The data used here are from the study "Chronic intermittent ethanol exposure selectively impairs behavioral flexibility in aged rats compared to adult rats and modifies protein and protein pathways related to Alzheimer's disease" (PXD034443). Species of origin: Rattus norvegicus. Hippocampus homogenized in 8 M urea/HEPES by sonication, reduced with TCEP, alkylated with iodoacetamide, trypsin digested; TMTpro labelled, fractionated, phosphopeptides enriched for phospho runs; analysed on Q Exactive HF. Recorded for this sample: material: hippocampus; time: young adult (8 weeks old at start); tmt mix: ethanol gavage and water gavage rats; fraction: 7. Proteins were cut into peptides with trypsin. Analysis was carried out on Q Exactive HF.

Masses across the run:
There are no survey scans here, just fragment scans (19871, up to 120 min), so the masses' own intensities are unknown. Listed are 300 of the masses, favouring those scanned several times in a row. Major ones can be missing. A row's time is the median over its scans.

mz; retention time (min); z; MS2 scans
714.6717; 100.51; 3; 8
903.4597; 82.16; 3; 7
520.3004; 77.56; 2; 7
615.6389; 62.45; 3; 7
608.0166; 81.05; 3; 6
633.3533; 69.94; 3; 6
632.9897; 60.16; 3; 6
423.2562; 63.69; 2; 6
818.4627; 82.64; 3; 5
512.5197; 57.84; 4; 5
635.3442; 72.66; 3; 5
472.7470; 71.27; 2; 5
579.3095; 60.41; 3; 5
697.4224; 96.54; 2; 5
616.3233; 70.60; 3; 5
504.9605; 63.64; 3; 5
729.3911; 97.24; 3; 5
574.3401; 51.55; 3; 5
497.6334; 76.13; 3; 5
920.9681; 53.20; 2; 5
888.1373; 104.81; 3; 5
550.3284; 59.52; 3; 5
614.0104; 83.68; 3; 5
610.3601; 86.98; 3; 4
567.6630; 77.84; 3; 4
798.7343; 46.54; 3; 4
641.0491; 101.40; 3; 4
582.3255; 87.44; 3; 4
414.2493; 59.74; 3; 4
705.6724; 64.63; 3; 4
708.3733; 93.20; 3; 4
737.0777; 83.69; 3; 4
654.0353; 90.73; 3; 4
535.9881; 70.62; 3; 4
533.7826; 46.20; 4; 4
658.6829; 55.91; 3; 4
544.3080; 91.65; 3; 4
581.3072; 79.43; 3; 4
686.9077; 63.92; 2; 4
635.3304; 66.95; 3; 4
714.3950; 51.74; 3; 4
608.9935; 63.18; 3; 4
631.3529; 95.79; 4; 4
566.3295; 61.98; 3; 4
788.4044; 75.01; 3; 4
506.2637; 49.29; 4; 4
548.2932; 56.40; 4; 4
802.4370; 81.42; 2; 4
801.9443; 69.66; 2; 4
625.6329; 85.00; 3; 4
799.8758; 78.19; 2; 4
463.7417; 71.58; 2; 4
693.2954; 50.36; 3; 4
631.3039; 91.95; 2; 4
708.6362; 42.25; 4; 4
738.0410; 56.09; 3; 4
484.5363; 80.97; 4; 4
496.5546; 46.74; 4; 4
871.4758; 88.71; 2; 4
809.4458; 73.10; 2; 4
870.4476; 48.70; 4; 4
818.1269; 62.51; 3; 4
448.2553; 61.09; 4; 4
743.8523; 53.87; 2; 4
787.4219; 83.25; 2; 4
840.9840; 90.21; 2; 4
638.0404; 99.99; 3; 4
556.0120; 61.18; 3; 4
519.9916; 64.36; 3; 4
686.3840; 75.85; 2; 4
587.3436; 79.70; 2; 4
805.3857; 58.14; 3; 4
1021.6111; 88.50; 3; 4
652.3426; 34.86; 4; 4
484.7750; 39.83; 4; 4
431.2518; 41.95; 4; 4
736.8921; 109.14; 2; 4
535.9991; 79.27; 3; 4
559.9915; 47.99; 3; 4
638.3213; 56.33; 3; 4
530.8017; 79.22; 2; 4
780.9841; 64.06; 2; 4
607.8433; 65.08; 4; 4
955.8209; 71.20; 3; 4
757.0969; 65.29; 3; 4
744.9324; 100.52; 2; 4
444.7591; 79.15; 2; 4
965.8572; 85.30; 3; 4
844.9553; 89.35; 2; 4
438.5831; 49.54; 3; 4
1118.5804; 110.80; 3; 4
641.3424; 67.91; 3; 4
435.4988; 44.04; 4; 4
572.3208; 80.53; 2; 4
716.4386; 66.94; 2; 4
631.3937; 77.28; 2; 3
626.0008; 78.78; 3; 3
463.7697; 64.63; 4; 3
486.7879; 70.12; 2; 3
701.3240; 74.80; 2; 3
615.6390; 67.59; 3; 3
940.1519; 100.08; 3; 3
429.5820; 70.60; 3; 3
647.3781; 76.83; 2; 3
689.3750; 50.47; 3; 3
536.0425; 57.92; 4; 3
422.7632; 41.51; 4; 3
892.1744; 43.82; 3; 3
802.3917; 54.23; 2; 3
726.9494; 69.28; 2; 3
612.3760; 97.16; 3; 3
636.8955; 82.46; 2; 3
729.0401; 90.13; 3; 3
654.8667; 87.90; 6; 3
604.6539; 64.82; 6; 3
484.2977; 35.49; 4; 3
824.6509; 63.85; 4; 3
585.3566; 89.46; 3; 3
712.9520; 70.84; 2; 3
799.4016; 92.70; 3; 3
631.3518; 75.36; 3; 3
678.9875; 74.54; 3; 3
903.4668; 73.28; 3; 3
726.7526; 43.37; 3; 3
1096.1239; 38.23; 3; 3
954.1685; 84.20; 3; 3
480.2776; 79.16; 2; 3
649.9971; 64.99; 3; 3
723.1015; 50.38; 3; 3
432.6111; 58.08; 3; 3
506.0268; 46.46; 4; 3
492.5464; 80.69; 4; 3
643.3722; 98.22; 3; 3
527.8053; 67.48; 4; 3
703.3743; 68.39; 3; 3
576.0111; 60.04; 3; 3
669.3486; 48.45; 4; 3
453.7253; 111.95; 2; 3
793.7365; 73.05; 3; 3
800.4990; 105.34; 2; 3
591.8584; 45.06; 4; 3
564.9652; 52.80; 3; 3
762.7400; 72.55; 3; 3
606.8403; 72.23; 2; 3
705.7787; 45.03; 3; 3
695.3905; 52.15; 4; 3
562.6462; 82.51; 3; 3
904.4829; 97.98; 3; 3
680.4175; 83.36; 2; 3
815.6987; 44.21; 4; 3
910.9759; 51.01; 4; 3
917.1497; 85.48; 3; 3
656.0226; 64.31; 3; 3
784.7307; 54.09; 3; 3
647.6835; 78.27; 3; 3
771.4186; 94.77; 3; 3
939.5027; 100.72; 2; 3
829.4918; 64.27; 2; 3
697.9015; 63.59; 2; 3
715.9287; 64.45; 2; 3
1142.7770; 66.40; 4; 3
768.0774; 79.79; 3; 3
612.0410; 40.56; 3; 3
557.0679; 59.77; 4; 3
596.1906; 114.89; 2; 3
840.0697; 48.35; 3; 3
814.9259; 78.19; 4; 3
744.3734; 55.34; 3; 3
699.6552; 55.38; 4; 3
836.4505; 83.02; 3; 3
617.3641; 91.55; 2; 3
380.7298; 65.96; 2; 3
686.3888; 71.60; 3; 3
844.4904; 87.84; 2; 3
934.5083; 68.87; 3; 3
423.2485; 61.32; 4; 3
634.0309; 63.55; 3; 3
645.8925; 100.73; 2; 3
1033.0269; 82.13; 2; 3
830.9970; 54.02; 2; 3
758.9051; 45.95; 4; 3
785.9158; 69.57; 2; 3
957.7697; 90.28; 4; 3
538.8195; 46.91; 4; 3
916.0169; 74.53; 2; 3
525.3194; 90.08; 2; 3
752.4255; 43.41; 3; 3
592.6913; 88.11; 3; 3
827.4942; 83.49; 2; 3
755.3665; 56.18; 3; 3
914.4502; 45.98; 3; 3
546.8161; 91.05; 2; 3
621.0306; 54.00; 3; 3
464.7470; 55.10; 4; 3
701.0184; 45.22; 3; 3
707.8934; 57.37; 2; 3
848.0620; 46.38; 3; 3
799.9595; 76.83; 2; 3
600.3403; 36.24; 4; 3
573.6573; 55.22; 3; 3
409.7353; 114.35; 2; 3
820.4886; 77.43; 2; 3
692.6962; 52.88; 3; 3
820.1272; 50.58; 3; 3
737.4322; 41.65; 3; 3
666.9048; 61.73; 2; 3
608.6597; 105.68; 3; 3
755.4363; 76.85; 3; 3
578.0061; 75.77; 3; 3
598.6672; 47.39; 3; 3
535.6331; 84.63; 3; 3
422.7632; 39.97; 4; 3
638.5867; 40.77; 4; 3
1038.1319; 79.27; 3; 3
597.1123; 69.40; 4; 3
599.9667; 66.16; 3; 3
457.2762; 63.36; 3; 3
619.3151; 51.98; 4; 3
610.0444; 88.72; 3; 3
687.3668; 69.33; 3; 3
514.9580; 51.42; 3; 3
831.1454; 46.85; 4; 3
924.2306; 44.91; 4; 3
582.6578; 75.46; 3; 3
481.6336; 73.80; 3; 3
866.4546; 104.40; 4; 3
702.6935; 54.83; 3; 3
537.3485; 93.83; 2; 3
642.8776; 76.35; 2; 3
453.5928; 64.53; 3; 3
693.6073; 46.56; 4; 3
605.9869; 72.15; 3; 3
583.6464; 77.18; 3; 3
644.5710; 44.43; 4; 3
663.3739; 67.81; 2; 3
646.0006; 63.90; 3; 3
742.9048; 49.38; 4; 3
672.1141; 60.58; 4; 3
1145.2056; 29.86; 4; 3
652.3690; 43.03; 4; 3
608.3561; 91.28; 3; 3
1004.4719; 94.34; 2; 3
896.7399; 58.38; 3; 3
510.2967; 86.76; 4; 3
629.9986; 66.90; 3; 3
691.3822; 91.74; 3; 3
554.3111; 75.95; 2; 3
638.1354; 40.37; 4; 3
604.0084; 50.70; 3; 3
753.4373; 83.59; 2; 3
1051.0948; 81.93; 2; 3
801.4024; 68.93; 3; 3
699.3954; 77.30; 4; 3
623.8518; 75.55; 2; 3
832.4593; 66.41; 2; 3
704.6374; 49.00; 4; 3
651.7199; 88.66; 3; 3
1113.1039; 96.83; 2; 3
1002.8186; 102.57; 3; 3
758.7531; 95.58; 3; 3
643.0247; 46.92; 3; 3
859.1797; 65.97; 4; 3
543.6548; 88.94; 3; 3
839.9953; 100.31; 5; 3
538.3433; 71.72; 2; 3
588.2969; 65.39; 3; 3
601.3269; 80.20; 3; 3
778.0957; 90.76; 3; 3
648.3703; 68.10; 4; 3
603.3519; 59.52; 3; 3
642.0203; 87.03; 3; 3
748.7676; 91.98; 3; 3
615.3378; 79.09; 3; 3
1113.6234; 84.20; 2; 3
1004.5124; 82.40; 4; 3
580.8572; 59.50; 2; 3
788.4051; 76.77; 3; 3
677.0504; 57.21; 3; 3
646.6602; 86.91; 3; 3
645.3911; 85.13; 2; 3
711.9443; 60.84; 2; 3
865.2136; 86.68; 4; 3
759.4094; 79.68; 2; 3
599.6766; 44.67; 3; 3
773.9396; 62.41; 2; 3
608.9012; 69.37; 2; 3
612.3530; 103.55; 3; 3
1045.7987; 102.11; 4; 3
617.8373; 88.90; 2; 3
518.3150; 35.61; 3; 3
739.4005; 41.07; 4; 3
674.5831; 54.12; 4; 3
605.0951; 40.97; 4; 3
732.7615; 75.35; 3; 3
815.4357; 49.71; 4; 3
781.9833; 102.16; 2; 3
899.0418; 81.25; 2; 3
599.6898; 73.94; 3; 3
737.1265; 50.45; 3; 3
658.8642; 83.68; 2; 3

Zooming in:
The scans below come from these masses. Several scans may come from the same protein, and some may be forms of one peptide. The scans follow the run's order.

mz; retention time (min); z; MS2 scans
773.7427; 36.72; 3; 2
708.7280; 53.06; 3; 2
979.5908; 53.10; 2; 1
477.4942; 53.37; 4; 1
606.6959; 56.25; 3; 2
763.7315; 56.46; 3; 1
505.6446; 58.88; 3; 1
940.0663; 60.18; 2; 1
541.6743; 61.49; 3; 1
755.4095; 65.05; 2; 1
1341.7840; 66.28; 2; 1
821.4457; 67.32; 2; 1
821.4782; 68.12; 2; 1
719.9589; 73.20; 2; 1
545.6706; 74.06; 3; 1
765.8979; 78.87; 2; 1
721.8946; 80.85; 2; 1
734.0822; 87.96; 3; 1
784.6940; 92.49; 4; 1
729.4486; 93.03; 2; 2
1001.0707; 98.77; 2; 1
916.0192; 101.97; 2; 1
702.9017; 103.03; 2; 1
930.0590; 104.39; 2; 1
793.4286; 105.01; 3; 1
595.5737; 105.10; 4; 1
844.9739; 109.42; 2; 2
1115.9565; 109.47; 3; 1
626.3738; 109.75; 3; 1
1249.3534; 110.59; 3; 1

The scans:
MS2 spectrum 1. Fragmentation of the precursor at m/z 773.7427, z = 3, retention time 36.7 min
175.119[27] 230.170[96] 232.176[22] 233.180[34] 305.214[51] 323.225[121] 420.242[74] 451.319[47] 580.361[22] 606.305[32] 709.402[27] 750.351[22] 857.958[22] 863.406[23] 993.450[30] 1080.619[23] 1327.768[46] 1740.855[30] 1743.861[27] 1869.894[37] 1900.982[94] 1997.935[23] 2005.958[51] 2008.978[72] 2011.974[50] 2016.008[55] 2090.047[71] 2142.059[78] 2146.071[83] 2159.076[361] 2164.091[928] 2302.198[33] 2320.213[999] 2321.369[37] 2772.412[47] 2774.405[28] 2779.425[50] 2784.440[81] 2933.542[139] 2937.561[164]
Call: [TMTpro]-DGEGAEEGEK[TMTpro]EEK[TMTpro] (highly likely, 90%)
Protein: Receptor-type tyrosine-protein phosphatase gamma (Ptprg, F1LP13)
Assignments: [(305.214, "intact tag"), (420.242, "b1"), (451.319, "y1"), (580.361, "y2"), (606.305, "b3"), (709.402, "y3"), (863.406, "b6"), (1327.768, "y6")]

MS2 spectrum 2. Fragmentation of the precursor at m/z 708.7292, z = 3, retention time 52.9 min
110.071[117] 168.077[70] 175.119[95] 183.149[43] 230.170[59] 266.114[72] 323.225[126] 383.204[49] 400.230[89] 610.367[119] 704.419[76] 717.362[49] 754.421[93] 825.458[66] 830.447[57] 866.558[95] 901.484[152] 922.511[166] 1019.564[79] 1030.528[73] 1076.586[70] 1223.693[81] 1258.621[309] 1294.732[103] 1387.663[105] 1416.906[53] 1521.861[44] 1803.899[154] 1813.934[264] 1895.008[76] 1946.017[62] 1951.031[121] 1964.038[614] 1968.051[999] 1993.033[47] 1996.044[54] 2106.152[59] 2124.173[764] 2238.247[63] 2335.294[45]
Call: [TMTpro]-K[TMTpro]EPMEALNTAQGAR (almost certain, 99%)
Protein: Transmembrane protein 65 (Tmem65, A0ABK0KZ79)
Assignments: [(175.119, "y1"), (704.419, "b7^2+"), (717.362, "y7"), (830.447, "y8"), (866.558, "b2"), (901.484, "y9"), (1030.528, "y10"), (1223.693, "b5"), (1258.621, "y12"), (1294.732, "b6"), (1387.663, "y13"), (1521.861, "b8"), (2124.173, "precursor")]

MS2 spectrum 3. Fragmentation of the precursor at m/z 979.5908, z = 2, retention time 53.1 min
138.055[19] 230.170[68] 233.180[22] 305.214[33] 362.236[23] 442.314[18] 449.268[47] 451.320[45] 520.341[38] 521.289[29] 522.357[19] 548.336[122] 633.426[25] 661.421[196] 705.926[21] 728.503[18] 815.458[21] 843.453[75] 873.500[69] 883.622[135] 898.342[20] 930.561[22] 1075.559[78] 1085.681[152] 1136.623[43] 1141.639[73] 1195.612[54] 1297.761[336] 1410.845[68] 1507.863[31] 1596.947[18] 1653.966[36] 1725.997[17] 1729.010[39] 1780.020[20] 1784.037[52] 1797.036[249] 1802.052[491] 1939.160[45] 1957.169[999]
Call: [TMTpro]-GSVLPDSDK[TMTpro]K[TMTpro] (almost certain, 99%)
Protein: Sterol carrier protein 2 (Scp2, P11915)
Assignments: [(305.214, "intact tag"), (362.236, "b1"), (449.268, "b2"), (451.320, "y1"), (520.341, "a3"), (548.336, "b3"), (633.426, "a4"), (661.421, "b4"), (705.926, "y7^2+"), (873.500, "b6"), (883.622, "y2"), (1075.559, "b8"), (1085.681, "y4"), (1297.761, "y6"), (1410.845, "y7"), (1507.863, "b9"), (1596.947, "y9")]

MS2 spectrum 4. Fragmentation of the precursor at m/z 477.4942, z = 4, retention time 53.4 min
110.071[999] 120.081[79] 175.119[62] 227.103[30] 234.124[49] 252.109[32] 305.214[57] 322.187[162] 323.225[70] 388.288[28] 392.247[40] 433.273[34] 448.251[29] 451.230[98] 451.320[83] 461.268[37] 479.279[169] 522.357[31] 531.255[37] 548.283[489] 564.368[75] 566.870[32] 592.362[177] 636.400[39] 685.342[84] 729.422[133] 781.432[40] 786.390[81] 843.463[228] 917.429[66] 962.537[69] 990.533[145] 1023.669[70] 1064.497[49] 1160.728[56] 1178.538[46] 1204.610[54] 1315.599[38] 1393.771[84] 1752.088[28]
Call: [TMTpro]-SSIHNFMTHPEFR (almost certain, 99%)
Protein: Plasma membrane calcium-transporting ATPase 1 (Atp2b1, P11505)
Assignments: [(110.071, "imm(H)"), (120.081, "imm(F)"), (175.119, "y1"), (227.103, "int. PE"), (252.109, "int. HN"), (305.214, "intact tag"), (322.187, "y2"), (392.247, "b1"), (451.230, "y3"), (461.268, "b2-H2O"), (479.279, "b2"), (531.255, "y4-NH3"), (548.283, "y4"), (564.368, "a3"), (592.362, "b3"), (685.342, "y5"), (729.422, "b4"), (786.390, "y6"), (843.463, "b5"), (917.429, "y7"), (962.537, "a6"), (990.533, "b6"), (1064.497, "y8"), (1178.538, "y9"), (1204.610, "b8-H2O"), (1315.599, "y10")]

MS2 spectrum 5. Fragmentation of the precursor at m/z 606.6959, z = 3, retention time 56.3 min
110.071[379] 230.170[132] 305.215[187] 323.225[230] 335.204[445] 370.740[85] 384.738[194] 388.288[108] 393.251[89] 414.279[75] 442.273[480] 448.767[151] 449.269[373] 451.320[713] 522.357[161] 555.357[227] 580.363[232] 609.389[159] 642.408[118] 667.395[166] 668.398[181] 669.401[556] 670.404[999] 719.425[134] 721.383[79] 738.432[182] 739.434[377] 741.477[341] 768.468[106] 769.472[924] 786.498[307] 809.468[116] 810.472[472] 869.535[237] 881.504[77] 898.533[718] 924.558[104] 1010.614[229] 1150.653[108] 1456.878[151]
Call: [TMTpro]-HLNVQIAASEK[TMTpro] (almost certain, 99%)
Protein: Voltage-dependent L-type calcium channel subunit beta-1 (Cacnb1, P54283)
Assignments: [(110.071, "imm(H)"), (305.215, "intact tag"), (335.204, "b3^2+"), (384.738, "b4^2+"), (414.279, "a1"), (442.273, "b1"), (448.767, "b5^2+"), (451.320, "y1"), (555.357, "b2"), (580.363, "y2"), (667.395, "y3"), (669.401, "b3"), (738.432, "y4"), (768.468, "b4"), (809.468, "y5")]

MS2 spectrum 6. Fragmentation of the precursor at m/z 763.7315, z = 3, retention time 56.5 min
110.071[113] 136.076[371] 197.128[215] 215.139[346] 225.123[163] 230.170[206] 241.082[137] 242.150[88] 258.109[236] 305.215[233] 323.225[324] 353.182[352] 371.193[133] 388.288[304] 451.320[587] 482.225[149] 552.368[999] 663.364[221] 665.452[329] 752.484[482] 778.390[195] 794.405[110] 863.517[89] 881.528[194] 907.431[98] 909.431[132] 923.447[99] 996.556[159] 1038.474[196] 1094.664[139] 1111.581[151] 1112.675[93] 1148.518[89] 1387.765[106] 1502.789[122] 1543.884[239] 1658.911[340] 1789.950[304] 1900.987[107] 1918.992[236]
Call: ELQEMDK[TMTpro]DDESLTK[TMTpro] (almost certain, 99%)
Protein: Rho GDP dissociation inhibitor beta (Arhgdib, A0A8I5ZXI2)
Assignments: [(215.139, "a2"), (225.123, "b2-H2O"), (242.150, "int. LQ"), (258.109, "int. QE"), (305.215, "intact tag"), (353.182, "b3-H2O"), (371.193, "b3"), (451.320, "y1"), (482.225, "b4-H2O"), (552.368, "y2"), (663.364, "int. DK[TMTpro]D"), (665.452, "y3"), (752.484, "y4"), (778.390, "int. DK[TMTpro]DD"), (794.405, "int. MDK[TMTpro]D"), (863.517, "y5-H2O"), (881.528, "y5"), (996.556, "y6"), (1111.581, "y7"), (1543.884, "y8"), (1658.911, "y9"), (1789.950, "y10"), (1900.987, "y11-H2O"), (1918.992, "y11")]

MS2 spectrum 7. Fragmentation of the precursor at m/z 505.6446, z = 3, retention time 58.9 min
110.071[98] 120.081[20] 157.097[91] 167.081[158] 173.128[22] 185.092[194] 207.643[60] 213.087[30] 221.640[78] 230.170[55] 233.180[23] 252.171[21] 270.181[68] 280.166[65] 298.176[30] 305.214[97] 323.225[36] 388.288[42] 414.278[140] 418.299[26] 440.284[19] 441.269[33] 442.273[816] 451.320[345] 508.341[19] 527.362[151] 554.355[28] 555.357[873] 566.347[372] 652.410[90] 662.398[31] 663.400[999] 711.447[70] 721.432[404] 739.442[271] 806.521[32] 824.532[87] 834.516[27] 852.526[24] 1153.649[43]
Call: [TMTpro]-HLPSIPDK[TMTpro] (almost certain, 99%)
Protein: Arachidonate--CoA ligase (Slc27a4, A6JTS4)
Assignments: [(110.071, "imm(H)"), (157.097, "int. PS-CO"), (167.081, "int. PS-H2O"), (185.092, "int. PS"), (213.087, "int. PD"), (221.640, "b1^2+"), (280.166, "int. LPS-H2O"), (298.176, "int. LPS"), (305.214, "intact tag"), (414.278, "a1"), (442.273, "b1"), (451.320, "y1"), (527.362, "a2"), (555.357, "b2"), (566.347, "y2"), (652.410, "b3"), (663.400, "y3"), (711.447, "a4"), (721.432, "b4-H2O"), (739.442, "b4"), (824.532, "a5"), (834.516, "b5-H2O"), (852.526, "b5")]

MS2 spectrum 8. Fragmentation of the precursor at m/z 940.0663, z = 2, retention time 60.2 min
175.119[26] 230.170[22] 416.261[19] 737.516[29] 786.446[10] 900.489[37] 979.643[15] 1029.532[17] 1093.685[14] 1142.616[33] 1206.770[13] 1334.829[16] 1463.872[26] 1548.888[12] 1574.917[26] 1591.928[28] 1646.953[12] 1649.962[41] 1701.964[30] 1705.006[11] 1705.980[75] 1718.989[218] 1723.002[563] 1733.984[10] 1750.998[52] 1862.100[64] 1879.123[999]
Call: [TMTpro]-K[TMTpro]IENLQEQLR (highly likely, 90%)
Protein: ERC protein 2 (Erc2, Q8K3M6) (or a close relative)
Assignments: [(175.119, "y1"), (416.261, "y3"), (737.516, "b1"), (786.446, "y6"), (900.489, "y7"), (979.643, "b3"), (1029.532, "y8"), (1093.685, "b4"), (1142.616, "y9"), (1206.770, "b5"), (1334.829, "b6"), (1463.872, "b7"), (1591.928, "b8"), (1705.006, "b9"), (1879.123, "precursor")]

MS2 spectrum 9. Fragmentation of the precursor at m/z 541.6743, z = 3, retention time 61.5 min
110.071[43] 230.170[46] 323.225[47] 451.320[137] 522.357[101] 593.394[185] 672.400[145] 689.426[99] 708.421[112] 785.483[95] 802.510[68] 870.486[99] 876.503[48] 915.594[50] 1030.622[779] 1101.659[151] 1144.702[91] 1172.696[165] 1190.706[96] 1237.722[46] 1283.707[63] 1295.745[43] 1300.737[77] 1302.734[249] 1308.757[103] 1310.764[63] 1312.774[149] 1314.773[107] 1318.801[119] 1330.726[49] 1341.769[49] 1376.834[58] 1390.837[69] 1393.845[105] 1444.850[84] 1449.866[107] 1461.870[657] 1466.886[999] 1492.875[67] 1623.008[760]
Call: [TMTpro]-RVELLDAAK[TMTpro] (almost certain, 99%)
Protein: N-acylglucosamine 2-epimerase (Renbp, P51607)
Assignments: [(451.320, "y1"), (522.357, "y2"), (593.394, "y3"), (672.400, "b3-NH3"), (689.426, "b3"), (708.421, "y4"), (785.483, "b4-NH3"), (802.510, "b4"), (915.594, "b5"), (1030.622, "b6"), (1101.659, "b7"), (1144.702, "a8"), (1172.696, "b8"), (1623.008, "precursor")]

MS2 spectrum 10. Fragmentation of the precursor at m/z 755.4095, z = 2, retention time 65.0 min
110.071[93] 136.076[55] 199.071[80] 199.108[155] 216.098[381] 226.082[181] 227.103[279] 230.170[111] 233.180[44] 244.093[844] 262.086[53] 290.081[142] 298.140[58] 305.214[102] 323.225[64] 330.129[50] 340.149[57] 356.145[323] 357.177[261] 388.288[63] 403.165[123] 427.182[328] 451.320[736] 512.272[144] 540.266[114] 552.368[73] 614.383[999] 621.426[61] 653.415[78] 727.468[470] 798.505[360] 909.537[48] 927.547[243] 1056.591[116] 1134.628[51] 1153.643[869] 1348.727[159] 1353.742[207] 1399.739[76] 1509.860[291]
Call: NEIPEEALYK[TMTpro] (almost certain, 99%)
Protein: Plasma membrane calcium-transporting ATPase 1 (Atp2b1, P11505)
Assignments: [(136.076, "imm(Y)"), (199.108, "int. PE-CO"), (216.098, "a2"), (226.082, "b2-H2O"), (227.103, "int. PE"), (244.093, "b2"), (305.214, "intact tag"), (330.129, "int. EEA"), (340.149, "b3-NH3"), (356.145, "int. PEE"), (357.177, "b3"), (427.182, "int. PEEA"), (451.320, "y1"), (540.266, "int. PEEAL"), (614.383, "y2"), (727.468, "y3"), (798.505, "y4"), (909.537, "y5-H2O"), (927.547, "y5"), (1056.591, "y6"), (1153.643, "y7")]

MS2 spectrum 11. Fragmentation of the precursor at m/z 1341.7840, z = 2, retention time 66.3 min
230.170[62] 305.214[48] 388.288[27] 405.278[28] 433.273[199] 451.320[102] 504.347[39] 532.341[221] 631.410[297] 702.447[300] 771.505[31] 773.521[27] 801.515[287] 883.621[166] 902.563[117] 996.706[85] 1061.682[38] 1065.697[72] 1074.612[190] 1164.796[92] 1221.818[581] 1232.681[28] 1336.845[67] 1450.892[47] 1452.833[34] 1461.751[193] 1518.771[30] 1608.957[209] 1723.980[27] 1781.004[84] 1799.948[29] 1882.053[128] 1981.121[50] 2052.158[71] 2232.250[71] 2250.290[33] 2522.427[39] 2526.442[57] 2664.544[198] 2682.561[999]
Call: [TMTpro]-QVVAVTGDGTNDGPALK[TMTpro]K[TMTpro] (almost certain, 99%)
Protein: Plasma membrane calcium-transporting ATPase 1 (Atp2b1, P11505) (or a close relative)
Assignments: [(305.214, "intact tag"), (405.278, "a1"), (433.273, "b1"), (451.320, "y1"), (504.347, "a2"), (532.341, "b2"), (631.410, "b3"), (702.447, "b4"), (773.521, "a5"), (801.515, "b5"), (883.621, "y2"), (902.563, "b6"), (996.706, "y3"), (1074.612, "b8"), (1164.796, "y5"), (1221.818, "y6"), (1232.681, "b10"), (1336.845, "y7"), (1450.892, "y8"), (1461.751, "b12"), (1518.771, "b13"), (1608.957, "y10"), (1723.980, "y11"), (1781.004, "y12"), (1799.948, "b16"), (1882.053, "y13"), (1981.121, "y14"), (2052.158, "y15"), (2232.250, "b17"), (2250.290, "y17"), (2682.561, "precursor")]

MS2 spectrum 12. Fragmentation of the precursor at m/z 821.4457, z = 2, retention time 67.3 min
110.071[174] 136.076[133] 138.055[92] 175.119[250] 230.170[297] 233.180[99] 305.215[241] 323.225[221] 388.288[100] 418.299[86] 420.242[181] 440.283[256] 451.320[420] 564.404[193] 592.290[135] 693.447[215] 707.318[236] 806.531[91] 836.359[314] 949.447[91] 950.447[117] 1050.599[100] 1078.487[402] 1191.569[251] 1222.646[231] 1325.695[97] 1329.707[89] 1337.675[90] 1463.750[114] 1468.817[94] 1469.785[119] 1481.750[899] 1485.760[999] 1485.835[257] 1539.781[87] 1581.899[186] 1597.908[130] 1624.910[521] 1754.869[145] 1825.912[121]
Call: [TMTpro]-DGDDEIELK[TMTpro] (almost certain, 99%)
Protein: Ectopic P-granules 5 autophagy tethering factor (Epg5, A0A0G2JZ84)
Assignments: [(305.215, "intact tag"), (420.242, "b1"), (451.320, "y1"), (564.404, "y2"), (592.290, "b3"), (693.447, "y3"), (707.318, "b4"), (806.531, "y4"), (836.359, "b5"), (949.447, "b6"), (1050.599, "y6"), (1078.487, "b7"), (1191.569, "b8"), (1222.646, "y8")]

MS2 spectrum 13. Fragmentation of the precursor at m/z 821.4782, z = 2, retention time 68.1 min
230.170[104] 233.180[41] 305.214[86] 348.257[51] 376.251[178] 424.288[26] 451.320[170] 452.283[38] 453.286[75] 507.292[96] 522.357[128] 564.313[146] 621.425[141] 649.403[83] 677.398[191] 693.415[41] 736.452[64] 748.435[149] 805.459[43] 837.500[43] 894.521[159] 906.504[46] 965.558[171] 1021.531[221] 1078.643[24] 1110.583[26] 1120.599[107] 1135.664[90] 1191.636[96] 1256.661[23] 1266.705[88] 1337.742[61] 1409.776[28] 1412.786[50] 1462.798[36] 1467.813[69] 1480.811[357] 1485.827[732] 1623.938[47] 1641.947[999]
Call: [TMTpro]-AMGIAGTDVAK[TMTpro] (almost certain, 99%)
Protein: Plasma membrane calcium-transporting ATPase 1 (Atp2b1, P11505) (or a close relative)
Assignments: [(305.214, "intact tag"), (348.257, "a1"), (376.251, "b1"), (451.320, "y1"), (507.292, "b2"), (522.357, "y2"), (564.313, "b3"), (621.425, "y3"), (649.403, "a4"), (677.398, "b4"), (736.452, "y4"), (748.435, "b5"), (805.459, "b6"), (837.500, "y5"), (894.521, "y6"), (906.504, "b7"), (965.558, "y7"), (1021.531, "b8"), (1078.643, "y8"), (1120.599, "b9"), (1135.664, "y9"), (1191.636, "b10"), (1266.705, "y10"), (1641.947, "precursor")]

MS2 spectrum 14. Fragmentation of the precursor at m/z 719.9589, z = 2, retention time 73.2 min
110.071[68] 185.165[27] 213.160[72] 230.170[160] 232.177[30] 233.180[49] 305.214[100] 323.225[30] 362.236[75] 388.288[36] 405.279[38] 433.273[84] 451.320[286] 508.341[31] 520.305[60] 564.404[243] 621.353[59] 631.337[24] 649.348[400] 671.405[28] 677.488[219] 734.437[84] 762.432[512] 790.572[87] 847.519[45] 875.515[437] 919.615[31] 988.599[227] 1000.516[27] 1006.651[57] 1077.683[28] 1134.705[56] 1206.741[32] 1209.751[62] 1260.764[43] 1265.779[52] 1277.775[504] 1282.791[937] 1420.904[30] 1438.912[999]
Call: [TMTpro]-GASEIILK[TMTpro] (about even, 60%); alternatively [TMTpro]-GASEILLK[TMTpro] (about even, 40%)
These differ only by I and L, which have the same mass.
Protein: Plasma membrane calcium-transporting ATPase 1 (Atp2b1, P11505) (or a close relative)
Assignments, taking the likeliest candidate: [(305.214, "intact tag"), (362.236, "b1"), (405.279, "a2"), (433.273, "b2"), (451.320, "y1"), (520.305, "b3"), (564.404, "y2"), (621.353, "a4"), (631.337, "b4-H2O"), (649.348, "b4"), (677.488, "y3"), (734.437, "a5"), (762.432, "b5"), (790.572, "y4"), (847.519, "a6"), (875.515, "b6"), (919.615, "y5"), (988.599, "b7"), (1006.651, "y6"), (1077.683, "y7"), (1438.912, "precursor")]

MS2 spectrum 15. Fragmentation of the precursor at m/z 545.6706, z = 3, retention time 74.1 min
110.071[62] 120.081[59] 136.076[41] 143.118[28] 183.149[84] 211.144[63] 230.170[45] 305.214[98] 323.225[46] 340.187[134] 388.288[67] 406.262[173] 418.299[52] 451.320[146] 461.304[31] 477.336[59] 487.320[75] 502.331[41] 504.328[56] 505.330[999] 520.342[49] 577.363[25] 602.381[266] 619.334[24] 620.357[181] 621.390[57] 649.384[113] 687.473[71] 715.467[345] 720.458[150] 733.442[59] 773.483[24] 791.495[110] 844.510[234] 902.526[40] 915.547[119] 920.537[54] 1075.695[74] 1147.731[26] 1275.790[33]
Call: [TMTpro]-TVPIEAVTS[Dehydrated]K[TMTpro] (highly likely, 90%)
Protein: Src substrate cortactin (Cttn, Q66HL2)
Assignments: [(183.149, "int. PI-CO"), (211.144, "int. PI"), (305.214, "intact tag"), (340.187, "int. PIE"), (406.262, "b1"), (451.320, "y1"), (477.336, "a2"), (487.320, "b2-H2O"), (502.331, "y2-H2O"), (505.330, "b2"), (520.342, "y2"), (602.381, "b3"), (621.390, "y3"), (687.473, "a4"), (715.467, "b4"), (720.458, "y4"), (773.483, "y5-H2O"), (791.495, "y5"), (844.510, "b5"), (902.526, "y6-H2O"), (915.547, "b6"), (920.537, "y6")]

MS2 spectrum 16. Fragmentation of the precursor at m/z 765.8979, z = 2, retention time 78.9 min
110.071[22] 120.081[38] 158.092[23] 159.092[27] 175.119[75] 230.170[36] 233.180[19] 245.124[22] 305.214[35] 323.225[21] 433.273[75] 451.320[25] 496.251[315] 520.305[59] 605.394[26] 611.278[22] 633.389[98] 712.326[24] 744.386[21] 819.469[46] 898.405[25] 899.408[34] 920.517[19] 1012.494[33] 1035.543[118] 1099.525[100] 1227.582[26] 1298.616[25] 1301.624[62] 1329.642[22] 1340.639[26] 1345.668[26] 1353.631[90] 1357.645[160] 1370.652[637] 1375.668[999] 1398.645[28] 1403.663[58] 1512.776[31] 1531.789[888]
Call: [TMTpro]-QSIWTDFSSR (almost certain, 99%)
Protein: Arachidonate--CoA ligase (Slc27a4, A6JTS4)
Assignments: [(120.081, "imm(F)"), (158.092, "y1-NH3"), (159.092, "imm(W)"), (175.119, "y1"), (245.124, "y2-NH3"), (305.214, "intact tag"), (433.273, "b1"), (496.251, "y4"), (520.305, "b2"), (605.394, "a3"), (611.278, "y5"), (633.389, "b3"), (712.326, "y6"), (819.469, "b4"), (898.405, "y7"), (920.517, "b5"), (1035.543, "b6")]

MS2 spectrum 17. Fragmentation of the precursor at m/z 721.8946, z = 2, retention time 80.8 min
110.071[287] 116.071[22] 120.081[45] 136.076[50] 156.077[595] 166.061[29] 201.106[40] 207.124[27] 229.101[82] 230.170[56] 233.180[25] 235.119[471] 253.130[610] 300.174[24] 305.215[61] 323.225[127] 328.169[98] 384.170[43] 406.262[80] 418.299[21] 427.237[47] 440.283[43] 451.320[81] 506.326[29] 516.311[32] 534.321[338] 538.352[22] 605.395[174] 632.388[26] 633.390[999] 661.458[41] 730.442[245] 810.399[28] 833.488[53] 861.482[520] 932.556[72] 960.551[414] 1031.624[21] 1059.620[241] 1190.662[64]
Call: [TMTpro]-TQVPMVVMPH (almost certain, 99%)
Protein: Acylamino-acid-releasing enzyme (Apeh, P13676)
Assignments: [(110.071, "imm(H)"), (156.077, "y1"), (201.106, "int. PM-CO"), (229.101, "int. PM"), (235.119, "y2-H2O"), (253.130, "y2"), (305.215, "intact tag"), (328.169, "int. VPM"), (384.170, "y3"), (406.262, "b1"), (427.237, "int. VPMV"), (506.326, "a2"), (516.311, "b2-H2O"), (534.321, "b2"), (605.395, "a3"), (633.390, "b3"), (730.442, "b4"), (810.399, "y7"), (833.488, "a5"), (861.482, "b5"), (932.556, "a6"), (960.551, "b6"), (1031.624, "a7"), (1059.620, "b7"), (1190.662, "b8")]

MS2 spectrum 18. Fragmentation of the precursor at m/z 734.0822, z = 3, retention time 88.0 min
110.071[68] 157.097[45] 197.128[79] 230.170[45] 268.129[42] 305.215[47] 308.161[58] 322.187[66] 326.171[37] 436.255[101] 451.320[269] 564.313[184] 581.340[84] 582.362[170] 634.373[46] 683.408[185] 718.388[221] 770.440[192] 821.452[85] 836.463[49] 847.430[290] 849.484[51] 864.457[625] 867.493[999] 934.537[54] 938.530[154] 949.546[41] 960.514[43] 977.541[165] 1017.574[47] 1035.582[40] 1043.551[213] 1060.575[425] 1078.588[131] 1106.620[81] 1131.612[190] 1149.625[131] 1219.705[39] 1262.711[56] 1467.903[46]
Call: [TMTpro]-LGM[Oxidation]LEERLVPM[Oxidation]GSK[TMTpro] (about even, 50%)
Protein: PAN2-PAN3 deadenylation complex subunit PAN3 (Pan3, A0ABK0L940), if the peptide is right
Assignments: [(305.215, "intact tag"), (451.320, "y1"), (821.452, "y5-H2O"), (938.530, "y6"), (1131.612, "b7-H2O"), (1149.625, "b7"), (1262.711, "b8")]

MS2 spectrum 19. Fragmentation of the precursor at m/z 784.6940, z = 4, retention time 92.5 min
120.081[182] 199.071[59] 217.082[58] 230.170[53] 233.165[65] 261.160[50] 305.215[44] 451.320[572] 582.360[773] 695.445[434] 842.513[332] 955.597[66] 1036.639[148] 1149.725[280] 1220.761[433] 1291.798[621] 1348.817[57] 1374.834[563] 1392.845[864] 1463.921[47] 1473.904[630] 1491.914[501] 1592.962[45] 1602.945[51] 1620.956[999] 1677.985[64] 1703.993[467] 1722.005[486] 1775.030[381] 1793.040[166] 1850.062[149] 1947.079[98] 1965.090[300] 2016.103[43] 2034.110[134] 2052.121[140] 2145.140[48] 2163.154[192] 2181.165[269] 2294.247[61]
Call: [TMTpro]-K[TMTpro]NGQLAATVETAGDSELFLMK[TMTpro] (almost certain, 99%)
Protein: Fascin (Fscn1, P85845)
Assignments: [(120.081, "imm(F)"), (199.071, "int. SE-H2O"), (217.082, "int. SE"), (233.165, "int. LF-CO"), (261.160, "int. LF"), (305.215, "intact tag"), (451.320, "y1"), (582.360, "y2"), (695.445, "y3"), (842.513, "y4"), (955.597, "y5"), (1036.639, "b4"), (1149.725, "b5"), (1220.761, "b6"), (1291.798, "b7"), (1374.834, "b8-H2O"), (1392.845, "b8"), (1463.921, "a9"), (1473.904, "b9-H2O"), (1491.914, "b9"), (1592.962, "a10"), (1602.945, "b10-H2O"), (1620.956, "b10"), (1703.993, "b11-H2O"), (1722.005, "b11"), (1775.030, "b12-H2O"), (1793.040, "b12"), (1850.062, "b13"), (1947.079, "b14-H2O"), (1965.090, "b14"), (2034.110, "b15-H2O"), (2052.121, "b15"), (2163.154, "b16-H2O"), (2181.165, "b16"), (2294.247, "b17")]

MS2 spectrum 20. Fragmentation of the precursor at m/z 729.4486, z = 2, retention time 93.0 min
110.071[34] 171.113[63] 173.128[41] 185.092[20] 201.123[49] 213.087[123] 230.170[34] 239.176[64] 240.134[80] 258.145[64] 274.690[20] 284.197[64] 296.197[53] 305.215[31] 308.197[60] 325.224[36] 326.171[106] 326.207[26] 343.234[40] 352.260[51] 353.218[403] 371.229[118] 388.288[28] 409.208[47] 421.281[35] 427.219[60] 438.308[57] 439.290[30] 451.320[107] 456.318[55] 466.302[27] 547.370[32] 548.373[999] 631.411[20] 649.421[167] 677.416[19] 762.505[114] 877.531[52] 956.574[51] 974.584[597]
Call: LGLSIPDLTPK[TMTpro] (almost certain, 99%)
Protein: Transmembrane protein 65 (Tmem65, A0ABK0KZ79)
Assignments: [(171.113, "b2"), (173.128, "int. LS-CO"), (185.092, "int. PD-CO"), (201.123, "int. LS"), (213.087, "int. PD"), (240.134, "int. GLS-H2O"), (258.145, "int. GLS"), (284.197, "b3"), (305.215, "intact tag"), (326.171, "int. IPD"), (343.234, "a4"), (353.218, "b4-H2O"), (371.229, "b4"), (427.219, "int. PDLT"), (451.320, "y1"), (466.302, "b5-H2O"), (548.373, "y2"), (631.411, "y3-H2O"), (649.421, "y3"), (762.505, "y4"), (877.531, "y5"), (956.574, "y6-H2O"), (974.584, "y6")]

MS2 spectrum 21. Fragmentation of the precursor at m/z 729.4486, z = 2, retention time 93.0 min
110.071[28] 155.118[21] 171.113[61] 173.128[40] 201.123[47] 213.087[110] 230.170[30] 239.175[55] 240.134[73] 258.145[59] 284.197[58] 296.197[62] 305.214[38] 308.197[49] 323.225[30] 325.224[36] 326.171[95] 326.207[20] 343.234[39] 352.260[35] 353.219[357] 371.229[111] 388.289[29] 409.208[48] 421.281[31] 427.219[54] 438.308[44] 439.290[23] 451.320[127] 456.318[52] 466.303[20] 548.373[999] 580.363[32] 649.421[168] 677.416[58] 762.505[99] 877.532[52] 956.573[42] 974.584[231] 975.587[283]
Same precursor as scan 20 and at about the same time. Shared peaks include scan 20's b3, b4, y1, y2, y3, y4, y5 and y6.
Call: LGLSIPDLTPK[TMTpro] (almost certain, 99%)
Protein: Transmembrane protein 65 (Tmem65, A0ABK0KZ79)
Assignments: [(171.113, "b2"), (173.128, "int. LS-CO"), (201.123, "int. LS"), (213.087, "int. PD"), (240.134, "int. GLS-H2O"), (258.145, "int. GLS"), (284.197, "b3"), (305.214, "intact tag"), (326.171, "int. IPD"), (343.234, "a4"), (353.219, "b4-H2O"), (371.229, "b4"), (427.219, "int. PDLT"), (451.320, "y1"), (466.303, "b5-H2O"), (548.373, "y2"), (649.421, "y3"), (762.505, "y4"), (877.532, "y5"), (956.573, "y6-H2O"), (974.584, "y6"), (975.587, "y6 isotope")]

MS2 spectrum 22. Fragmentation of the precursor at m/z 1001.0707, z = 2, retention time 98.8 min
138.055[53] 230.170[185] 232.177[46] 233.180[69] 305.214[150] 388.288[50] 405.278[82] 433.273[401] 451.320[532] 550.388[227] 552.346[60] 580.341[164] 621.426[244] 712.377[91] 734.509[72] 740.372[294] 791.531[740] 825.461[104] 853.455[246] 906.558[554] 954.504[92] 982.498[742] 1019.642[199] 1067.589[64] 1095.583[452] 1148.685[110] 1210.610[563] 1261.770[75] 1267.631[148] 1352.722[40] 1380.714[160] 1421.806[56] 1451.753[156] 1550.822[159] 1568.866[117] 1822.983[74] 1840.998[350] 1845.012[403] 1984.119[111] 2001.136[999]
Call: [TMTpro]-QFC[Carbamidomethyl]LELN[Deamidated]GLAVK[TMTpro] (almost certain, 99%)
Protein: MOB-like protein phocein (Mob4, Q9QYW3)
Assignments: [(305.214, "intact tag"), (405.278, "a1"), (433.273, "b1"), (451.320, "y1"), (550.388, "y2"), (552.346, "a2"), (580.341, "b2"), (621.426, "y3"), (712.377, "a3"), (734.509, "y4"), (740.372, "b3"), (791.531, "y5"), (825.461, "a4"), (853.455, "b4"), (906.558, "y6"), (954.504, "a5"), (982.498, "b5"), (1019.642, "y7"), (1067.589, "a6"), (1095.583, "b6"), (1148.685, "y8"), (1210.610, "b7"), (1261.770, "y9"), (1267.631, "b8"), (1352.722, "a9"), (1380.714, "b9"), (1421.806, "y10"), (1451.753, "b10"), (1550.822, "b11"), (1568.866, "y11"), (2001.136, "precursor")]

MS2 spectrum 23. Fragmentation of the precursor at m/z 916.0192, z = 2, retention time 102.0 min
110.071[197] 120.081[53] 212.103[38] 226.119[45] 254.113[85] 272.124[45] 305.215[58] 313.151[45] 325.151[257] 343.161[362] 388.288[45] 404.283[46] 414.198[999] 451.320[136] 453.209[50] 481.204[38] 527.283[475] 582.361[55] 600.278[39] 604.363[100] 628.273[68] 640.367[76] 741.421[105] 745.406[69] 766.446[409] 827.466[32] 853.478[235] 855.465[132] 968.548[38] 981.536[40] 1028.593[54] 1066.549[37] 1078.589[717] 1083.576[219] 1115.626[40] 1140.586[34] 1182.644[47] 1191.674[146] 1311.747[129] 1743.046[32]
Call: [Acetyl]-AASAALILPQSPSMK[TMTpro] (almost certain, 99%)
Protein: COMM domain containing 10 (Commd10, Q68FS9)
Assignments: [(226.119, "int. PQ"), (254.113, "b3-H2O"), (272.124, "b3"), (305.215, "intact tag"), (313.151, "int. PQS"), (325.151, "b4-H2O"), (343.161, "b4"), (414.198, "b5"), (451.320, "y1"), (527.283, "b6"), (582.361, "y2"), (628.273, "int. PQSPSM"), (640.367, "b7"), (766.446, "y4"), (853.478, "y5"), (981.536, "y6"), (1078.589, "y7"), (1191.674, "y8")]

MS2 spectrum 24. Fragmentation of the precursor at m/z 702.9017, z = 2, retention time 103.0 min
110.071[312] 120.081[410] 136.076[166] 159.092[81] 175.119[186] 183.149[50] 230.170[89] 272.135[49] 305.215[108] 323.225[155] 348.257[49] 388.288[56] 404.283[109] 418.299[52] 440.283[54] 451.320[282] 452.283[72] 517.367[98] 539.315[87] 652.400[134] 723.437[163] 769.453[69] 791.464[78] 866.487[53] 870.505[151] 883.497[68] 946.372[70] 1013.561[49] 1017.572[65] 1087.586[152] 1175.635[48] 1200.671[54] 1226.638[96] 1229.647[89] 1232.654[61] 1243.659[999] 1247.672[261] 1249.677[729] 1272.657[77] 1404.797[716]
Call: [TMTpro]-SFLAFFVNR (almost certain, 99%)
Protein: Ectopic P-granules 5 autophagy tethering factor (Epg5, A0A0G2JZ84)
Assignments: [(120.081, "imm(F)"), (175.119, "y1"), (272.135, "y2-NH3"), (305.215, "intact tag"), (539.315, "b2"), (652.400, "b3"), (723.437, "b4"), (866.487, "y7"), (870.505, "b5"), (1013.561, "y8"), (1017.572, "b6"), (1404.797, "precursor")]

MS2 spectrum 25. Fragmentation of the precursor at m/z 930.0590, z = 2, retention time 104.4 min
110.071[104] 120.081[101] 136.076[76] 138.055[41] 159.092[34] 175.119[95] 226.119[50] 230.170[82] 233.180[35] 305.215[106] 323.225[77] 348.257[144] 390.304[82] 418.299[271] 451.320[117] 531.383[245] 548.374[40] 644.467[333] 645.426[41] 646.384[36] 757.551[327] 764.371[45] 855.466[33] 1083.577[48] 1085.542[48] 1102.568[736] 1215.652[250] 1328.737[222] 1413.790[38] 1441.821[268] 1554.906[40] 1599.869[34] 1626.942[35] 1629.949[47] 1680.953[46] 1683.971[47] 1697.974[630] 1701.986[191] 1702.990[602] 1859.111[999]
Call: [TMTpro]-LLLLPQLSAC[Carbamidomethyl]SALR (highly likely, 90%)
Protein: Phosphoribosyl pyrophosphate synthetase-associated protein 1, isoform CRA_a (Prpsap1, A6HKW7)
Assignments: [(175.119, "y1"), (226.119, "int. PQ"), (305.215, "intact tag"), (390.304, "a1"), (418.299, "b1"), (531.383, "b2"), (644.467, "b3"), (757.551, "b4"), (764.371, "y7"), (1085.542, "y10-NH3"), (1102.568, "y10"), (1215.652, "y11"), (1328.737, "y12"), (1441.821, "y13"), (1859.111, "precursor")]

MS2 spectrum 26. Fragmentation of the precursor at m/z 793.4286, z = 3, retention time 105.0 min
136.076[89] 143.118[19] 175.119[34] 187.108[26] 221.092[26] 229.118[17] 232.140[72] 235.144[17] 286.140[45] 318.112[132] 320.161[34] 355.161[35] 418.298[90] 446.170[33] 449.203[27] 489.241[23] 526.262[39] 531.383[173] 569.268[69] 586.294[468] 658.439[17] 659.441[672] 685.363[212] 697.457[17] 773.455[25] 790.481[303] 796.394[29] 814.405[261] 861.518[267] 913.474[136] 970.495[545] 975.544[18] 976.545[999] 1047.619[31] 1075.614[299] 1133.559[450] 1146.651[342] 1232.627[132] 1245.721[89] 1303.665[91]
Call: [TMTpro]-LLQMADVAVYGVEVPGAEGR (almost certain, 99%)
Protein: Arachidonate--CoA ligase (Slc27a4, A6JTS4)
Assignments: [(136.076, "imm(Y)"), (175.119, "y1"), (221.092, "int. YG"), (229.118, "int. VE"), (232.140, "y2"), (286.140, "int. ADV"), (318.112, "int. MAD"), (320.161, "int. VYG"), (355.161, "int. PGAE"), (418.298, "b1"), (446.170, "int. QMAD"), (449.203, "int. YGVE"), (489.241, "y5"), (531.383, "b2"), (569.268, "y6-NH3"), (586.294, "y6"), (659.441, "b3"), (685.363, "y7"), (773.455, "b4-NH3"), (790.481, "b4"), (796.394, "y8-H2O"), (814.405, "y8"), (861.518, "b5"), (913.474, "y9"), (970.495, "y10"), (976.545, "b6"), (1047.619, "a7"), (1075.614, "b7"), (1133.559, "y11"), (1146.651, "b8"), (1232.627, "y12"), (1245.721, "b9"), (1303.665, "y13")]

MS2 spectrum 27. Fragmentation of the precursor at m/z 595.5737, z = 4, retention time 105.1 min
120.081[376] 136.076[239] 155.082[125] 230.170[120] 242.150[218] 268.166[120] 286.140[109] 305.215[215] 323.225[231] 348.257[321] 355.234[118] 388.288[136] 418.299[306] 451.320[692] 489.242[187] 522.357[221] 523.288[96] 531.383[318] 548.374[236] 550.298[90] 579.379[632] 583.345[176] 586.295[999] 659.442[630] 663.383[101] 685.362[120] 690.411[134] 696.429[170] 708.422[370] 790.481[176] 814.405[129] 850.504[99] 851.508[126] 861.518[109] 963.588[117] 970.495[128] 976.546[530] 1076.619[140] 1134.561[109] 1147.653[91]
Call: [TMTpro]-LLQMADVAVYGVEVPGAEGR with an M+1 precursor (almost certain, 99%)
Protein: Arachidonate--CoA ligase (Slc27a4, A6JTS4)
Assignments: [(136.076, "imm(Y)"), (155.082, "int. PG"), (242.150, "int. LQ"), (286.140, "int. ADV"), (305.215, "intact tag"), (418.299, "b1"), (489.242, "y5"), (531.383, "b2"), (586.295, "y6"), (659.442, "b3"), (685.362, "y7"), (790.481, "b4"), (814.405, "y8"), (861.518, "b5"), (970.495, "y10"), (976.546, "b6")]

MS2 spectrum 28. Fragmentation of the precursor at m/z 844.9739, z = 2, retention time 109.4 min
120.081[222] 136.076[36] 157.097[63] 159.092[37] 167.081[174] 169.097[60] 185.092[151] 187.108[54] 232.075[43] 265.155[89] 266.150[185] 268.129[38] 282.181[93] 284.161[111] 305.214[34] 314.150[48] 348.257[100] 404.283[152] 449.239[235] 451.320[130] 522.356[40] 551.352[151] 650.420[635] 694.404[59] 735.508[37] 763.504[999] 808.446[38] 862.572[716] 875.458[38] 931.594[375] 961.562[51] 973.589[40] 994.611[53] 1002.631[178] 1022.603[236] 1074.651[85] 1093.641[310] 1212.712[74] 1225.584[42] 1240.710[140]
Call: [TMTpro]-VFVLVC[Carbamidomethyl]AFPSVF (almost certain, 99%)
Protein: Synaptic vesicle glycoprotein 2A (Sv2a, Q02563)
Assignments: [(120.081, "imm(F)"), (157.097, "int. PS-CO"), (167.081, "int. PS-H2O"), (169.097, "int. SV-H2O"), (185.092, "int. PS"), (187.108, "int. SV"), (232.075, "int. C[Carbamidomethyl]A"), (265.155, "y2"), (266.150, "int. PSV-H2O"), (284.161, "int. PSV"), (305.214, "intact tag"), (404.283, "b1"), (449.239, "y4"), (551.352, "b2"), (650.420, "b3"), (735.508, "a4"), (763.504, "b4"), (862.572, "b5"), (994.611, "a6"), (1022.603, "b6"), (1093.641, "b7"), (1212.712, "a8"), (1240.710, "b8")]

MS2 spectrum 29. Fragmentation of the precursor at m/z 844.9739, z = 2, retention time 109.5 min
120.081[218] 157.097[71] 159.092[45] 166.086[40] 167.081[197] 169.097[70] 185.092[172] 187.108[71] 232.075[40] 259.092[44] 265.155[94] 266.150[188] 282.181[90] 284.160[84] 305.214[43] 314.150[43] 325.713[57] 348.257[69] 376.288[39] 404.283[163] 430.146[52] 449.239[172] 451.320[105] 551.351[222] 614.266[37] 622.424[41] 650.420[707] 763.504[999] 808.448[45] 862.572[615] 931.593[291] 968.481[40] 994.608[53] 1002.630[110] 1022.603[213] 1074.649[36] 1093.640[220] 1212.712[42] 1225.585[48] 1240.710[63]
Same precursor as scan 28 and at about the same time. Shared peaks include scan 28's b3, b4, b5, b6, b7, b8, y2 and y4.
Call: [TMTpro]-VFVLVC[Carbamidomethyl]AFPSVF (almost certain, 99%)
Protein: Synaptic vesicle glycoprotein 2A (Sv2a, Q02563)
Assignments: [(120.081, "imm(F)"), (157.097, "int. PS-CO"), (166.086, "y1"), (167.081, "int. PS-H2O"), (169.097, "int. SV-H2O"), (185.092, "int. PS"), (187.108, "int. SV"), (232.075, "int. C[Carbamidomethyl]A"), (265.155, "y2"), (266.150, "int. PSV-H2O"), (284.160, "int. PSV"), (305.214, "intact tag"), (376.288, "a1"), (404.283, "b1"), (449.239, "y4"), (551.351, "b2"), (622.424, "a3"), (650.420, "b3"), (763.504, "b4"), (862.572, "b5"), (994.608, "a6"), (1022.603, "b6"), (1093.640, "b7"), (1212.712, "a8"), (1240.710, "b8")]

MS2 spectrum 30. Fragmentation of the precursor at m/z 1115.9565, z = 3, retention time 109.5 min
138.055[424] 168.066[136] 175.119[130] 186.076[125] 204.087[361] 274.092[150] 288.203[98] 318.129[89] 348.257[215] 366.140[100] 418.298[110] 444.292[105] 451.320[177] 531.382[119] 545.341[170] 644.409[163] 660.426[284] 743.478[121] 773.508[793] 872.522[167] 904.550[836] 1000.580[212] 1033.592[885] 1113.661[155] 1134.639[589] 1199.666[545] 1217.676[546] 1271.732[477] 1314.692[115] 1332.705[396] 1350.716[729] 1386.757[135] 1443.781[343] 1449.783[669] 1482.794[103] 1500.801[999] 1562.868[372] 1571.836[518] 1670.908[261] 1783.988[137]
Call: [TMTpro]-LLELMETTDVIIVAGGDGTLQEVVTGVLR (almost certain, 99%)
Protein: Acylglycerol kinase, mitochondrial (Agk, D3Z9L0)
Assignments: [(175.119, "y1"), (288.203, "y2"), (318.129, "int. TTD"), (418.298, "b1"), (444.292, "y4"), (531.382, "b2"), (545.341, "y5"), (644.409, "y6"), (660.426, "b3"), (743.478, "y7"), (773.508, "b4"), (872.522, "y8"), (904.550, "b5"), (1000.580, "y9"), (1033.592, "b6"), (1113.661, "y10"), (1134.639, "b7"), (1217.676, "b8-H2O"), (1271.732, "y12"), (1332.705, "b9-H2O"), (1350.716, "b9"), (1386.757, "y13"), (1443.781, "y14"), (1449.783, "b10"), (1482.794, "y15-H2O"), (1500.801, "y15"), (1562.868, "b11"), (1571.836, "y16"), (1670.908, "y17"), (1783.988, "y18")]

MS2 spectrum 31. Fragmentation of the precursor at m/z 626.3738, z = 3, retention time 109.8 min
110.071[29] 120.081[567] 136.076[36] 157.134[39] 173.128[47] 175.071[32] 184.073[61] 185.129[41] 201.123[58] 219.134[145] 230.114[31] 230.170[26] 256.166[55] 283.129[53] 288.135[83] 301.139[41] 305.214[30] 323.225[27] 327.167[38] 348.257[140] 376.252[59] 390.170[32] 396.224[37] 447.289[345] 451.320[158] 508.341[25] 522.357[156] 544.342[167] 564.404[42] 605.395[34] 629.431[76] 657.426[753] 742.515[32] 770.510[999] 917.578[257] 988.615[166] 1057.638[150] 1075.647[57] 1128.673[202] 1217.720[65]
Call: [TMTpro]-AAPILFASAALALGSSL (almost certain, 99%)
Protein: Synaptic vesicle glycoprotein 2A (Sv2a, Q02563)
Assignments: [(120.081, "imm(F)"), (157.134, "int. AL-CO"), (175.071, "int. SS"), (185.129, "int. AL"), (201.123, "y2-H2O"), (219.134, "y2"), (230.114, "int. ASA"), (256.166, "int. AAL"), (305.214, "intact tag"), (348.257, "a1"), (376.252, "b1"), (447.289, "b2"), (544.342, "b3"), (629.431, "a4"), (657.426, "b4"), (742.515, "a5"), (770.510, "b5"), (917.578, "b6"), (988.615, "b7"), (1057.638, "b8-H2O"), (1075.647, "b8"), (1128.673, "b9-H2O"), (1217.720, "b10")]

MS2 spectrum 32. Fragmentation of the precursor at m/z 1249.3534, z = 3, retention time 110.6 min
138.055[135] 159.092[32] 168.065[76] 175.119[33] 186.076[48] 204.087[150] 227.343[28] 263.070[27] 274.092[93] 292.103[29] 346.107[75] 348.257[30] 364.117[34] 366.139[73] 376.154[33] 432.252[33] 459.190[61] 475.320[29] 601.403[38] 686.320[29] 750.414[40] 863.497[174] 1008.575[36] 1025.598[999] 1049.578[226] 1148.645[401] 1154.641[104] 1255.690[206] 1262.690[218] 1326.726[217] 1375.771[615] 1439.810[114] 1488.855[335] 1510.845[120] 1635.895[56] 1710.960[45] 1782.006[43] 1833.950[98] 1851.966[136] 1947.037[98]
Call: [TMTpro]-AVQM[Oxidation]LWVNLIM[Oxidation]DTLASLALATEPPTESLLLR (almost certain, 99%)
Protein: Plasma membrane calcium-transporting ATPase 1 (Atp2b1, P11505)
Assignments: [(159.092, "imm(W)"), (175.119, "y1"), (263.070, "int. M[Oxidation]D"), (346.107, "int. M[Oxidation]DT-H2O"), (348.257, "a1"), (364.117, "int. M[Oxidation]DT"), (376.154, "int. IM[Oxidation]D"), (475.320, "b2"), (601.403, "y5"), (750.414, "b4"), (863.497, "b5"), (1008.575, "y9-NH3"), (1025.598, "y9"), (1049.578, "b6"), (1148.645, "b7"), (1154.641, "y10"), (1255.690, "y11"), (1262.690, "b8"), (1326.726, "y12"), (1375.771, "b9"), (1439.810, "y13"), (1488.855, "b10"), (1510.845, "y14"), (1635.895, "b11"), (1710.960, "y16"), (1782.006, "y17"), (1833.950, "b13-H2O"), (1851.966, "b13"), (1947.037, "b14-H2O")]

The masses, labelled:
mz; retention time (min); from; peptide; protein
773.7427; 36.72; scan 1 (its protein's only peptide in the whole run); [TMTpro]-DGEGAEEGEK[TMTpro]EEK[TMTpro]; Ptprg (rests on one peptide)
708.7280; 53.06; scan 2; [TMTpro]-K[TMTpro]EPMEALNTAQGAR; Tmem65
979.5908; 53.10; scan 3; [TMTpro]-GSVLPDSDK[TMTpro]K[TMTpro]; Scp2
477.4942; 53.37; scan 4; [TMTpro]-SSIHNFMTHPEFR; Atp2b1
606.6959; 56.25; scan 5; [TMTpro]-HLNVQIAASEK[TMTpro]; Cacnb1
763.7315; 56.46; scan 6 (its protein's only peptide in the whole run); ELQEMDK[TMTpro]DDESLTK[TMTpro]; Arhgdib (rests on one peptide)
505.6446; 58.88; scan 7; [TMTpro]-HLPSIPDK[TMTpro]; Slc27a4
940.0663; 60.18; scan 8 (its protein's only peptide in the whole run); [TMTpro]-K[TMTpro]IENLQEQLR; Erc2 (or a close relative) (rests on one peptide)
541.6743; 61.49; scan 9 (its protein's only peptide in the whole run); [TMTpro]-RVELLDAAK[TMTpro]; Renbp (rests on one peptide)
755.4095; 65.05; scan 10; NEIPEEALYK[TMTpro]; Atp2b1
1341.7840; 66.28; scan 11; [TMTpro]-QVVAVTGDGTNDGPALK[TMTpro]K[TMTpro]; Atp2b1 (or a close relative)
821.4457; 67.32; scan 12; [TMTpro]-DGDDEIELK[TMTpro]; Epg5
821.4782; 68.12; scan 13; [TMTpro]-AMGIAGTDVAK[TMTpro]; Atp2b1 (or a close relative)
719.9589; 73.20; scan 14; [TMTpro]-GASEIILK[TMTpro] (I or L uncertain); Atp2b1 (or a close relative)
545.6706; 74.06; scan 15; [TMTpro]-TVPIEAVTS[Dehydrated]K[TMTpro]; Cttn
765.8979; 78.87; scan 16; [TMTpro]-QSIWTDFSSR; Slc27a4
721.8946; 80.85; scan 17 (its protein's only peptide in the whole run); [TMTpro]-TQVPMVVMPH; Apeh (rests on one peptide)
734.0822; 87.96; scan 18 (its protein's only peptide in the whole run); [TMTpro]-LGM[Oxidation]LEERLVPM[Oxidation]GSK[TMTpro] (only a guess); Pan3, if the peptide is right (rests on one peptide)
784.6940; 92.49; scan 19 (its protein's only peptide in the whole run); [TMTpro]-K[TMTpro]NGQLAATVETAGDSELFLMK[TMTpro]; Fscn1 (rests on one peptide)
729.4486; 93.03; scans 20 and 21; LGLSIPDLTPK[TMTpro]; Tmem65
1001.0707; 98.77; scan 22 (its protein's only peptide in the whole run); [TMTpro]-QFC[Carbamidomethyl]LELN[Deamidated]GLAVK[TMTpro]; Mob4 (rests on one peptide)
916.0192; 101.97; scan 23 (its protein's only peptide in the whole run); [Acetyl]-AASAALILPQSPSMK[TMTpro]; Commd10 (rests on one peptide)
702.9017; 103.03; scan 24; [TMTpro]-SFLAFFVNR; Epg5
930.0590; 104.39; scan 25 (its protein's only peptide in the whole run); [TMTpro]-LLLLPQLSAC[Carbamidomethyl]SALR; Prpsap1 (rests on one peptide)
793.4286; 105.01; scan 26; [TMTpro]-LLQMADVAVYGVEVPGAEGR; Slc27a4
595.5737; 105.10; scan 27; [TMTpro]-LLQMADVAVYGVEVPGAEGR with an M+1 precursor; Slc27a4
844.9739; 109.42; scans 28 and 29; [TMTpro]-VFVLVC[Carbamidomethyl]AFPSVF; Sv2a
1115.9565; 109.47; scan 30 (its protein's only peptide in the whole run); [TMTpro]-LLELMETTDVIIVAGGDGTLQEVVTGVLR; Agk (rests on one peptide)
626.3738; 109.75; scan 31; [TMTpro]-AAPILFASAALALGSSL; Sv2a
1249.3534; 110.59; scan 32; [TMTpro]-AVQM[Oxidation]LWVNLIM[Oxidation]DTLASLALATEPPTESLLLR; Atp2b1

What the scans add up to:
- Scans 2, 20 and 21: 2 peptides of Transmembrane protein 65 (Tmem65, A0ABK0KZ79). These scans cover residues 54-67 and 178-188 of its 246 residues.
- Scans 4, 10, 11, 13, 14 and 32: 6 peptides of Plasma membrane calcium-transporting ATPase 1 (Atp2b1, P11505). These scans cover residues 565-574, 602-609, 790-807, 813-823, 884-914 and 1139-1151 of its 1220 residues. 3 of the peptides could also come from a close relative.
- Scans 7, 16, 26 and 27: 3 peptides of Arachidonate--CoA ligase (Slc27a4, A6JTS4). These scans cover residues 228-235, 365-374 and 528-547 of its 643 residues.
- Scans 12 and 24: 2 peptides of Ectopic P-granules 5 autophagy tethering factor (Epg5, A0A0G2JZ84). These scans cover residues 110-118 and 2555-2563 of its 2575 residues.
- Scans 28, 29 and 31: 2 peptides of Synaptic vesicle glycoprotein 2A (Sv2a, Q02563). These scans cover residues 335-346 and 713-729 of its 742 residues.